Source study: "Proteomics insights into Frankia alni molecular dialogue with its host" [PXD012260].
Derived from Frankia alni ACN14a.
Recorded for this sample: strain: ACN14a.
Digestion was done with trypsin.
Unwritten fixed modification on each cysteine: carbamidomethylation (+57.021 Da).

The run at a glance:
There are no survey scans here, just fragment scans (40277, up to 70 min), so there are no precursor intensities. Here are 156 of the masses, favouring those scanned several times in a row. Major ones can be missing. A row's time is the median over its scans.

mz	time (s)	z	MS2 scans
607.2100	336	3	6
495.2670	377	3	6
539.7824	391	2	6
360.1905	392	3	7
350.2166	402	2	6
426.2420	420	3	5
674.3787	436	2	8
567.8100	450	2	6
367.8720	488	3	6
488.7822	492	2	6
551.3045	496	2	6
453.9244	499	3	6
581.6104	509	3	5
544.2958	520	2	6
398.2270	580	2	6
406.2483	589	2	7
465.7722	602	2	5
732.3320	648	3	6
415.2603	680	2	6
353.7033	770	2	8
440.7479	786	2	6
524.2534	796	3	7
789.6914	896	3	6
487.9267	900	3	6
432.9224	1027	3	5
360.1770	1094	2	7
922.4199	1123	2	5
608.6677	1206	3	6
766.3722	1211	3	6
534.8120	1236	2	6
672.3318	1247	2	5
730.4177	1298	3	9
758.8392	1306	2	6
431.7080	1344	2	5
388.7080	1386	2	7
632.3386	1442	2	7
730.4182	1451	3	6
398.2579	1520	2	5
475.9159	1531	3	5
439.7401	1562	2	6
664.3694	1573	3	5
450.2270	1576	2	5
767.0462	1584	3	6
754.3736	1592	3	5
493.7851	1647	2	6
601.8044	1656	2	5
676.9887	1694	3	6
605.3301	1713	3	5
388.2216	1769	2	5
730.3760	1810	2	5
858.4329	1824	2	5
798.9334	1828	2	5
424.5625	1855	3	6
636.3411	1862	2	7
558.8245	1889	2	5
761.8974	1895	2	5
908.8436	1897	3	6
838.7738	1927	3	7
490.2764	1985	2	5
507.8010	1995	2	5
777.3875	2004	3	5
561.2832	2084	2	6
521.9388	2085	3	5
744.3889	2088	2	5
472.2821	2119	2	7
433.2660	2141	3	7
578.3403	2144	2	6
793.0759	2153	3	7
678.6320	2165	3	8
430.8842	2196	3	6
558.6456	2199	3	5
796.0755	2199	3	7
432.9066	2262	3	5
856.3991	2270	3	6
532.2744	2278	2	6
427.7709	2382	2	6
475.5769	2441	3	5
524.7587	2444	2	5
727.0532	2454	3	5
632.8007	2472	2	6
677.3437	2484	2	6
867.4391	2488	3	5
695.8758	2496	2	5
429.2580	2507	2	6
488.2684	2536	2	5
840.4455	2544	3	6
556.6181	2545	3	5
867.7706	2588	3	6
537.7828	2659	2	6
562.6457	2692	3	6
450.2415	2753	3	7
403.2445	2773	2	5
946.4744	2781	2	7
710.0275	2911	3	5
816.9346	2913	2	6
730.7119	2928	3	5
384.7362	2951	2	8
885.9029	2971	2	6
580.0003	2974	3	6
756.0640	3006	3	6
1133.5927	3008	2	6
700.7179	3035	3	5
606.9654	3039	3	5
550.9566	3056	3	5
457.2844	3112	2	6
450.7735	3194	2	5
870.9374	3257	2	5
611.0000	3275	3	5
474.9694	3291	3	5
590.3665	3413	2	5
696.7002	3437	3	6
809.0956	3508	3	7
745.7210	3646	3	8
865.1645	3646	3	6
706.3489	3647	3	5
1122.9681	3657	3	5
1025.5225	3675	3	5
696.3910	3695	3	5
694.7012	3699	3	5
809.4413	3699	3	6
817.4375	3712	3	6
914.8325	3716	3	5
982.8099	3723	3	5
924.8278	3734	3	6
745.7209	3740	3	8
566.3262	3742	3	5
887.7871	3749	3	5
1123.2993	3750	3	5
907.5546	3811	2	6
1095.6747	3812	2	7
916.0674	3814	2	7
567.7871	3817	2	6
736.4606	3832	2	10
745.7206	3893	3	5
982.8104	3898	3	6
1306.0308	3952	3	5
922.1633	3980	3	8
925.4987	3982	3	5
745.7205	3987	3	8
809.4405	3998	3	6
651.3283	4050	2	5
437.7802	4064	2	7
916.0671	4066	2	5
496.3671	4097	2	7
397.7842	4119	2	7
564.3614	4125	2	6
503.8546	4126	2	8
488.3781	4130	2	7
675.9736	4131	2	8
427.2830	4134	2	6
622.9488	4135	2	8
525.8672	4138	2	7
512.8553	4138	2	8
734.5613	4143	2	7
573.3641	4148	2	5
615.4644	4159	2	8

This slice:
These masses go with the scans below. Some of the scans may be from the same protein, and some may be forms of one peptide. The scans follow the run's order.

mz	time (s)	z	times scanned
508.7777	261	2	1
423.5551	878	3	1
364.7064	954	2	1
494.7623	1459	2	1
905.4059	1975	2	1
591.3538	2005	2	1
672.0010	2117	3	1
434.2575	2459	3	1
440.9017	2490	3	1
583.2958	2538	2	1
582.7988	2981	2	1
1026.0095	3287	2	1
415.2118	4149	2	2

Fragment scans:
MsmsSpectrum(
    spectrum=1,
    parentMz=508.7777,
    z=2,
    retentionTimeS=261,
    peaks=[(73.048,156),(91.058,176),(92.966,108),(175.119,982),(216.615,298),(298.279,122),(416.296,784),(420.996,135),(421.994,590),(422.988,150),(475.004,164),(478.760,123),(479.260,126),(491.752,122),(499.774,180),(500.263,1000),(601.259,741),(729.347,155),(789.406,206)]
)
Fragment annotation:
175.119  y1
416.296  y3
789.406  y6
601.259  b5
729.347  b6
499.774  precursor-H2O 2+
500.263  precursor-NH3 2+
Shortlist:
* AREEDKIR (prob. 99%)
Protein: Vitamin B12-dependent ribonucleotide reductase (nrdJ, Q0RDY5)

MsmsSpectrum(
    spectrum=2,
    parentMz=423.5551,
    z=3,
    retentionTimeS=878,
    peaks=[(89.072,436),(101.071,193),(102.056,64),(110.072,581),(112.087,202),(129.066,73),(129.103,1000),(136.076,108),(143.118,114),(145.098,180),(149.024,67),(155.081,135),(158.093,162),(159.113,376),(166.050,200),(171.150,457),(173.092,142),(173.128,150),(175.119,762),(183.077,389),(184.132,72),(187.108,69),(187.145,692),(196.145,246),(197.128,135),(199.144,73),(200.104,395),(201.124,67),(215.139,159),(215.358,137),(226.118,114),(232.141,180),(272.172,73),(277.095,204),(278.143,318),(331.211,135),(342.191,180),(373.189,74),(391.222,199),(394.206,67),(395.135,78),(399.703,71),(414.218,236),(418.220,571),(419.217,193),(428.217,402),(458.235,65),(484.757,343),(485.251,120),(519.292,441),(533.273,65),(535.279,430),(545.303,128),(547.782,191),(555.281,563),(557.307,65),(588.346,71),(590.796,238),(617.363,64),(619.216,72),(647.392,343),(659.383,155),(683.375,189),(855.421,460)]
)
Fragment annotation:
175.119  y1
418.220  y3
555.281  y4
278.143  y4 2+
683.375  y5
342.191  y5 2+
399.703  y6 2+
855.421  y7
428.217  y7 2+
484.757  y8 2+
535.279  y9 2+
200.104  b2
158.093  y1-NH3
590.796  y10-NH3 2+
183.077  b2-NH3
187.145  internal TL-CO
197.128  internal TL-H2O
215.139  internal TL
101.071  Imm-Q
110.072  Imm-H
112.087  Imm-R-NH3
Shortlist:
* AQTLGDKHGWR (prob. 99%)
Protein: Vitamin B12-dependent ribonucleotide reductase (nrdJ, Q0RDY5)

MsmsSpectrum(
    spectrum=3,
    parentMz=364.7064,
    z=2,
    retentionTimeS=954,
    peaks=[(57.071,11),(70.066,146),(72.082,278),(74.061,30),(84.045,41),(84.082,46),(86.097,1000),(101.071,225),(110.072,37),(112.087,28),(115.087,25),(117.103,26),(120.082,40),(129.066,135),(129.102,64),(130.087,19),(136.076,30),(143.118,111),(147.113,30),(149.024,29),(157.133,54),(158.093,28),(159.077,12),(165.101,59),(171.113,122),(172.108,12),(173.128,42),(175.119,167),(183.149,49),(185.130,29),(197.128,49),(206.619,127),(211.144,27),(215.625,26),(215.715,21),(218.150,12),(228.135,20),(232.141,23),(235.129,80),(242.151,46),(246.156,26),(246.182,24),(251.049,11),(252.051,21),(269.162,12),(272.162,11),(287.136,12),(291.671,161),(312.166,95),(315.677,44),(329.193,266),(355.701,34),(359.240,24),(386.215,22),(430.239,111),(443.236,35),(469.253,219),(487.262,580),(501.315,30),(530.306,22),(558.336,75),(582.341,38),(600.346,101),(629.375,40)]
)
Fragment annotation:
175.119  y1
232.141  y2
329.193  y3
430.239  y4
215.625  y4 2+
487.262  y5
600.346  y6
129.066  b2
242.151  b3
158.093  y1-NH3
312.166  y3-NH3
206.619  y4-H2O 2+
469.253  y5-H2O
235.129  y5-H2O 2+
582.341  y6-H2O
291.671  y6-H2O 2+
101.071  a2
355.701  precursor-H2O 2+
143.118  internal LG-CO
157.133  internal AL-CO
159.077  internal GT
171.113  internal LG
185.130  internal AL
272.162  internal LGT
70.066  Imm-P
74.061  Imm-T
86.097  Imm-L/I
112.087  Imm-R-NH3
Shortlist:
* GALGTPGR (prob. 99%)
Protein: Vitamin B12-dependent ribonucleotide reductase (nrdJ, Q0RDY5)

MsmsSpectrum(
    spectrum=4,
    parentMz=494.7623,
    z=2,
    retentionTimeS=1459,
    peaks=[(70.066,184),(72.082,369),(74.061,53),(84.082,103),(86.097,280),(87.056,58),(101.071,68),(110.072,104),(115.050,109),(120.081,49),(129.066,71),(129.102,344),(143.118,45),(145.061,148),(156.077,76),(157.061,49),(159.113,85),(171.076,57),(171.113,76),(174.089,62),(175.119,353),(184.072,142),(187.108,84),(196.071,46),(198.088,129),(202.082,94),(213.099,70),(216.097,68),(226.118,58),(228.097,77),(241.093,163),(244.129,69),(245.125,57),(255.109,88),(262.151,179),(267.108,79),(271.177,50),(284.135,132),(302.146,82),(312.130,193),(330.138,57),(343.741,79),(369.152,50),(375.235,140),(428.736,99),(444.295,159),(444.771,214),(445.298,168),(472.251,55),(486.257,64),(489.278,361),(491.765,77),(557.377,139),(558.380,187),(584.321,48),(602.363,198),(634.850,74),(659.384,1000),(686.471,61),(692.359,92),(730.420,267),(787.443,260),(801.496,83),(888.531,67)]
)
Fragment annotation:
175.119  y1
262.151  y2
375.235  y3
489.278  y4
602.363  y5
659.384  y6
730.420  y7
787.443  y8
115.050  b2
202.082  b3
330.138  b5
245.125  y2-NH3
472.251  y4-NH3
428.736  y9-H2O 2+
184.072  b3-H2O
241.093  b4-H2O
312.130  b5-H2O
369.152  b6-H2O
87.056  a2
174.089  a3
302.146  a5
101.071  internal GA-CO
129.066  internal GA
143.118  internal GL-CO
145.061  internal GS
171.113  internal GL
198.088  internal SGA-H2O
216.097  internal SGA
86.097  Imm-L/I
Shortlist:
* GGSGAGLNLSR (prob. 99%)
Protein: Vitamin B12-dependent ribonucleotide reductase (nrdJ, Q0RDY5)

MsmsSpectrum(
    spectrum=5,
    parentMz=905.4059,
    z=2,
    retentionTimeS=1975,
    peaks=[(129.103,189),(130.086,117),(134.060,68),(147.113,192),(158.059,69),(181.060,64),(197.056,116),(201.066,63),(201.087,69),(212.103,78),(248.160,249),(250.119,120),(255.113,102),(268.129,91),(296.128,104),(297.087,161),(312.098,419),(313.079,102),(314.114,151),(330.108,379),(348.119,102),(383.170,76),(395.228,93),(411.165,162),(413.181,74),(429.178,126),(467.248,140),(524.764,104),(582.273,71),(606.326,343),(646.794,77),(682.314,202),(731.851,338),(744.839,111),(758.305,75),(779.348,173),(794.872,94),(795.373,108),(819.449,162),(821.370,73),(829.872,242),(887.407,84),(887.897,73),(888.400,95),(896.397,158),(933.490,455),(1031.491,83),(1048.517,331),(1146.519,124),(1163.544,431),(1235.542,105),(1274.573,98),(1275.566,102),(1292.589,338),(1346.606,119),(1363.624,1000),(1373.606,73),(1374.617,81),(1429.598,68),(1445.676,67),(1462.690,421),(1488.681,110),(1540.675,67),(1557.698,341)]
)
Fragment annotation: nothing assigned
Shortlist: not identified

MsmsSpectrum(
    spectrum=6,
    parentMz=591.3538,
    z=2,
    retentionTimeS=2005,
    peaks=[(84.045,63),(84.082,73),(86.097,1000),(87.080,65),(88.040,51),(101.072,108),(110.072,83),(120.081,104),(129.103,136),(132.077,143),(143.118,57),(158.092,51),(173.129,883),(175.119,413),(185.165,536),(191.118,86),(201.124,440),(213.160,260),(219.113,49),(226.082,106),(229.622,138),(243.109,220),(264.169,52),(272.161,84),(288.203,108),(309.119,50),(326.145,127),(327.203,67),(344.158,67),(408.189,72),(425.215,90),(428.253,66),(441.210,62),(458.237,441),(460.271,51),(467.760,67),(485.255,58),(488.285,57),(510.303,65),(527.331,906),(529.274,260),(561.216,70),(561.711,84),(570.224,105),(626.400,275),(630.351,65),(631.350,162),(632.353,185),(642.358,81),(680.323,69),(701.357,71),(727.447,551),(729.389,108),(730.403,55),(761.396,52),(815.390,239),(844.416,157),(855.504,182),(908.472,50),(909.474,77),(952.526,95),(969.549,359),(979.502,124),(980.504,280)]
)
Fragment annotation:
175.119  y1
288.203  y2
527.331  y5
264.169  y5 2+
626.400  y6
727.447  y7
855.504  y8
428.253  y8 2+
969.549  y9
213.160  b2
327.203  b3
158.092  y1-NH3
510.303  y5-NH3
952.526  y9-NH3
185.165  a2
173.129  internal TV-CO
201.124  internal TV
243.109  internal NQ
326.145  internal NQT-H2O
344.158  internal NQT
84.045  Imm-Q-NH3
86.097  Imm-L/I
101.072  Imm-Q
Shortlist:
* IVNQTVPAALR (prob. 99%)
Protein: Vitamin B12-dependent ribonucleotide reductase (nrdJ, Q0RDY5)
Apparently also in the isolation window: KALDGSQDIDSLAPGER, 3+, precursor 591.30. Ions: y4 458.237, y5 529.274, y6 642.358, y7 729.389, b8 815.390, y8 844.416

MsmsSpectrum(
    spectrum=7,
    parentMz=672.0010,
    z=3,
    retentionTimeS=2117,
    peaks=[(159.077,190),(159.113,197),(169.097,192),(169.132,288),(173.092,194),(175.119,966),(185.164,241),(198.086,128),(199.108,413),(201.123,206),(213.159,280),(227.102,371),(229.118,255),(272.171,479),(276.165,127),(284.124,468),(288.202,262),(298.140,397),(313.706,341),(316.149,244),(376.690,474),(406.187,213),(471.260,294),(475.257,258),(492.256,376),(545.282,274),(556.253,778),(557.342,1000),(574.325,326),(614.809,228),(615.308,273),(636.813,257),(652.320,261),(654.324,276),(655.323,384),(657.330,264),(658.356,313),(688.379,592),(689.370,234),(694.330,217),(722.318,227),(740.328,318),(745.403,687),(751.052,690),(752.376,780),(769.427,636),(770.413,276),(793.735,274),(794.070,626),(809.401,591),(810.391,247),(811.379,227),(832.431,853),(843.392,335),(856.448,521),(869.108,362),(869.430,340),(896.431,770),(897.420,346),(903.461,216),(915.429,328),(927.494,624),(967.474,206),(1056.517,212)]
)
Fragment annotation:
175.119  y1
556.253  y4
655.323  y5
752.376  y6
376.690  y6 2+
809.401  y7
896.431  y8
967.474  y9
545.282  b5
745.403  b7
832.431  b8
492.256  y4-CH4SO
688.379  y6-CH4SO
Shortlist:
* SSKELLSSGGTASGPVSFM[Oxidation]R (prob. 99%)
Protein: Vitamin B12-dependent ribonucleotide reductase (nrdJ, Q0RDY5)

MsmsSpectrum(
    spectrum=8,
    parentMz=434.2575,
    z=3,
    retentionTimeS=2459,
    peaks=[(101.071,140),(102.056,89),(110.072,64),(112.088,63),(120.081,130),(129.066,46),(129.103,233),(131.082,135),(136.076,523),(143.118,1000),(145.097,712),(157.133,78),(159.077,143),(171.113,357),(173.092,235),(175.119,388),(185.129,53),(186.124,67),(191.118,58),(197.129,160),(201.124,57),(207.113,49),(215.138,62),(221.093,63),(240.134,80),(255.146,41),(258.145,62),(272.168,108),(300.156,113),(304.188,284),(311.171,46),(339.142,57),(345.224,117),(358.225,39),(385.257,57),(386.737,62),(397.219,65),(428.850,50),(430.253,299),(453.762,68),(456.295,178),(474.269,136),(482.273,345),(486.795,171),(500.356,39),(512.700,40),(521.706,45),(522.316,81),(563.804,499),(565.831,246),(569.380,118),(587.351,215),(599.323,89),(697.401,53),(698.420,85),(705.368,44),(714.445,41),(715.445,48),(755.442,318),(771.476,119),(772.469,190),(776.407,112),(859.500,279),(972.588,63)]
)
Fragment annotation:
175.119  y1
345.224  y3
474.269  y4
587.351  y5
715.445  y6
358.225  y6 2+
772.469  y7
386.737  y7 2+
859.500  y8
430.253  y8 2+
972.588  y9
486.795  y9 2+
522.316  y10 2+
565.831  y11 2+
171.113  b2
258.145  b3
698.420  y6-NH3
755.442  y7-NH3
240.134  b3-H2O
311.171  b4-H2O
143.118  a2
131.082  internal SA-CO
157.133  internal AL-CO
159.077  internal SA
185.129  internal AL
186.124  internal GK
201.124  internal LS
300.156  internal LEG
102.056  Imm-E
112.088  Imm-R-NH3
Shortlist:
* GLSALSGKLEGLR (prob. 99%)
Protein: RNA polymerase ECF-subfamily sigma factor (FRAAL5912, Q0RDD2)

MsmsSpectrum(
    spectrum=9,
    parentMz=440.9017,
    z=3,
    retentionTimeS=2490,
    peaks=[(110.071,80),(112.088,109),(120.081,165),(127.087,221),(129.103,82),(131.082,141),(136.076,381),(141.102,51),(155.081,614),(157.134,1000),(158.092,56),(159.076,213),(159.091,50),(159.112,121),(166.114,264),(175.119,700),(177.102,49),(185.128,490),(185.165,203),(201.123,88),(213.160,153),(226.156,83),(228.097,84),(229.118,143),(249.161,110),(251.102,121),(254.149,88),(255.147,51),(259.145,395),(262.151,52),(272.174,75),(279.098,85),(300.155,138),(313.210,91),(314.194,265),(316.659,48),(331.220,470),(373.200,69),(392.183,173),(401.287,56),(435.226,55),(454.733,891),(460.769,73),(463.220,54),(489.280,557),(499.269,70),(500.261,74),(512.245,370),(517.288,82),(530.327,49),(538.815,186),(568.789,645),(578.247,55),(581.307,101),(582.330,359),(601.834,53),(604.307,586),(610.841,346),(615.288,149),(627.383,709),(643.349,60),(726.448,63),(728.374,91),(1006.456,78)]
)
Fragment annotation:
175.119  y1
331.220  y2
166.114  y2 2+
517.288  y4
259.145  y4 2+
316.659  y5 2+
373.200  y6 2+
454.733  y7 2+
512.245  y8 2+
568.789  y9 2+
604.307  y10 2+
185.128  b2
158.092  y1-NH3
313.210  y2-H2O
314.194  y2-NH3
499.269  y4-H2O
500.261  y4-NH3
615.288  y5-NH3
728.374  y6-NH3
1006.456  y8-NH3
157.134  a2
435.226  precursor-NH3 3+
201.123  internal LD-CO
229.118  internal LD
251.102  internal DY-CO
279.098  internal DY
300.155  internal ALD
392.183  internal LDY
463.220  internal ALDY
112.088  Imm-R-NH3
136.076  Imm-Y
Shortlist:
* LALDYLDADRR (prob. 99%)
Protein: Vitamin B12-dependent ribonucleotide reductase (nrdJ, Q0RDY5)

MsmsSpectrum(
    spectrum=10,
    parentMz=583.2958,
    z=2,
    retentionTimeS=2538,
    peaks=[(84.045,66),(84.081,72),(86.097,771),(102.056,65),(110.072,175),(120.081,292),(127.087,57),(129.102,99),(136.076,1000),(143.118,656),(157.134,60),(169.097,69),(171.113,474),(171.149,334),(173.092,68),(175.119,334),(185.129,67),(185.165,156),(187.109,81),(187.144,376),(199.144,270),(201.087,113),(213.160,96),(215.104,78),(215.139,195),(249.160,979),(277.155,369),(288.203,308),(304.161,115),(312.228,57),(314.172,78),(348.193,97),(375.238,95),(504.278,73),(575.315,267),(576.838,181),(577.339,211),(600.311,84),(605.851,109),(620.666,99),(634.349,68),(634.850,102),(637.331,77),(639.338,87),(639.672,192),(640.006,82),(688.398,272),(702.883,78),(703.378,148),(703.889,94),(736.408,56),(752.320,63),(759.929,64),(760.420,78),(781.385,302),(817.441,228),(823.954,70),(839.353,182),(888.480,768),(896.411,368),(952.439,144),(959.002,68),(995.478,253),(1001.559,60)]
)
Fragment annotation:
175.119  y1
288.203  y2
637.331  y5
781.385  y7
896.411  y8
995.478  y9
171.113  b2
143.118  a2
314.172  internal VVD
86.097  Imm-L/I
120.081  Imm-F
Shortlist:
* AVVDGSSFDLR (prob. 99%)
Protein: Vitamin B12-dependent ribonucleotide reductase (nrdJ, Q0RDY5)

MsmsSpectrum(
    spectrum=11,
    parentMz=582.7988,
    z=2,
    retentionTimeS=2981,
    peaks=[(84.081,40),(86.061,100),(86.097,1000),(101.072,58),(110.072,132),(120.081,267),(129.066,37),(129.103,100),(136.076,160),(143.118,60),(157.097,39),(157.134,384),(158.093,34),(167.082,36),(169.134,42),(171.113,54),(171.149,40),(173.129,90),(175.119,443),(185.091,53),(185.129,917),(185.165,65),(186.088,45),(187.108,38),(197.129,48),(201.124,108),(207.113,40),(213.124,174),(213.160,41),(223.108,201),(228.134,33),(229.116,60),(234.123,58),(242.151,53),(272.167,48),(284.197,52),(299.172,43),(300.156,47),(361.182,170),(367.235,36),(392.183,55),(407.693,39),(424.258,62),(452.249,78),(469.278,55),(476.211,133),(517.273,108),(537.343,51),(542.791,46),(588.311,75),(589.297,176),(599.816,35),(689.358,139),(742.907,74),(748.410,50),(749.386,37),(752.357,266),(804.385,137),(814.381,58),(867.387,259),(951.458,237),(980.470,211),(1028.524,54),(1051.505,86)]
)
Against scan 9, this peptide measures about 156.10 Da lighter. Recurring here: that scan's b2 and y1. Moved by the same mass: that scan's y4 to 361.182 (y3 here).
Fragment annotation:
175.119  y1
361.182  y3
476.211  y4
589.297  y5
752.357  y6
867.387  y7
980.470  y8
1051.505  y9
185.129  b2
158.093  y1-NH3
157.134  a2
201.124  internal LD-CO
229.116  internal LD
300.156  internal ALD
392.183  internal LDY
86.097  Imm-L/I
136.076  Imm-Y
Shortlist:
* LALDYLDADR (prob. 99%)
Protein: Vitamin B12-dependent ribonucleotide reductase (nrdJ, Q0RDY5)

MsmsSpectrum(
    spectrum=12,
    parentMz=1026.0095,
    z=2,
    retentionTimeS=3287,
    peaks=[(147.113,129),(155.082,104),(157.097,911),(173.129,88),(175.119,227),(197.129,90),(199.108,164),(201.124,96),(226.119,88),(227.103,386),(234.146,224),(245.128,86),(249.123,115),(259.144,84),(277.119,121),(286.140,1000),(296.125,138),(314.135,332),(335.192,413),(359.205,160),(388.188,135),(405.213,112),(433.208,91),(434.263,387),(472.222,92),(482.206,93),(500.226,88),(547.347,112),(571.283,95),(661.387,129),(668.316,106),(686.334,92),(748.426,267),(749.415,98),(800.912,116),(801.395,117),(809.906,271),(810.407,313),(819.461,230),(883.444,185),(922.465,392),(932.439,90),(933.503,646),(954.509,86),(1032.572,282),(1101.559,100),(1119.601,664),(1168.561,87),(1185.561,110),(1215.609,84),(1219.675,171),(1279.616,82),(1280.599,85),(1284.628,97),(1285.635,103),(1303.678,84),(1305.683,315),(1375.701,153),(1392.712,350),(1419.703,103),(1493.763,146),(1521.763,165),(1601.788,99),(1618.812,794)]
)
Fragment annotation:
147.113  y1
234.146  y2
335.192  y3
434.263  y4
547.347  y5
661.387  y6
748.426  y7
819.461  y8
933.503  y9
1032.572  y10
1119.601  y11
1305.683  y12
1392.712  y13
1521.763  y14
1618.812  y15
809.906  y15 2+
883.444  y16 2+
157.097  b2
286.140  b3
433.208  b4
1375.701  y13-NH3
1601.788  y15-NH3
800.912  y15-H2O 2+
801.395  y15-NH3 2+
405.213  a4
173.129  internal VT-CO
199.108  internal PE-CO
201.124  internal VT
227.103  internal PE
245.128  internal FP
249.123  internal EF-CO
277.119  internal EF
296.125  internal PES-H2O
314.135  internal PES
810.407  y15 2+ M+1
Shortlist:
* GVEFPESWSVNASNIVTSK (prob. 99%)
Protein: Vitamin B12-dependent ribonucleotide reductase (nrdJ, Q0RDY5)

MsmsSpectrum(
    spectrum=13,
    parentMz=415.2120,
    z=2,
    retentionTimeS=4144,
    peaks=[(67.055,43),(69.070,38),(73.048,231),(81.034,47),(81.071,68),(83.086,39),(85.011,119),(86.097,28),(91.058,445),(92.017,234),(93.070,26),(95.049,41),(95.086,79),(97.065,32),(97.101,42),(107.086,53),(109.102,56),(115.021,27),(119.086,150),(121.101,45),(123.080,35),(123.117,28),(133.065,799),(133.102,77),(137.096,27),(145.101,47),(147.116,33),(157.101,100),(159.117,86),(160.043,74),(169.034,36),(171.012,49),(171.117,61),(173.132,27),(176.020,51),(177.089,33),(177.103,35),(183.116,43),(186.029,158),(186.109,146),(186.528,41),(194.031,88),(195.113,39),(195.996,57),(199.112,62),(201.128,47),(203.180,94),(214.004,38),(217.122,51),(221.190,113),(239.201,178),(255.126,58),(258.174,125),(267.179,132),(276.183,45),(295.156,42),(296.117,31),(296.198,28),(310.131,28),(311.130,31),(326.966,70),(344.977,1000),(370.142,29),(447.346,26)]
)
Fragment annotation: nothing assigned
Shortlist: no confident match

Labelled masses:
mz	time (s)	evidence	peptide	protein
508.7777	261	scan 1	AREEDKIR	nrdJ
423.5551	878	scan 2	AQTLGDKHGWR	nrdJ
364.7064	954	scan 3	GALGTPGR	nrdJ
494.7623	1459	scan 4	GGSGAGLNLSR	nrdJ
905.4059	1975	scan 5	not assigned	-
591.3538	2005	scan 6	IVNQTVPAALR	nrdJ
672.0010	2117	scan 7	SSKELLSSGGTASGPVSFM[Oxidation]R	nrdJ
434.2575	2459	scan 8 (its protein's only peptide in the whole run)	GLSALSGKLEGLR	RNA polymerase ECF-subfamily sigma factor (Q0RDD2) (rests on one peptide)
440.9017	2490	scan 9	LALDYLDADRR	nrdJ
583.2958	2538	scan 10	AVVDGSSFDLR	nrdJ
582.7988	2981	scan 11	LALDYLDADR	nrdJ
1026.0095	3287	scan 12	GVEFPESWSVNASNIVTSK	nrdJ
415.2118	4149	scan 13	not assigned	-

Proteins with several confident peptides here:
- Scans 1, 2, 3, 4, 6, 7, 9, 10, 11 and 12: 10 peptides of Vitamin B12-dependent ribonucleotide reductase (nrdJ, Q0RDY5). These scans cover residues 59-77, 81-88, 181-191, 194-213, 252-259, 296-306, 527-537, 581-591 and 853-863 of its 1012 residues.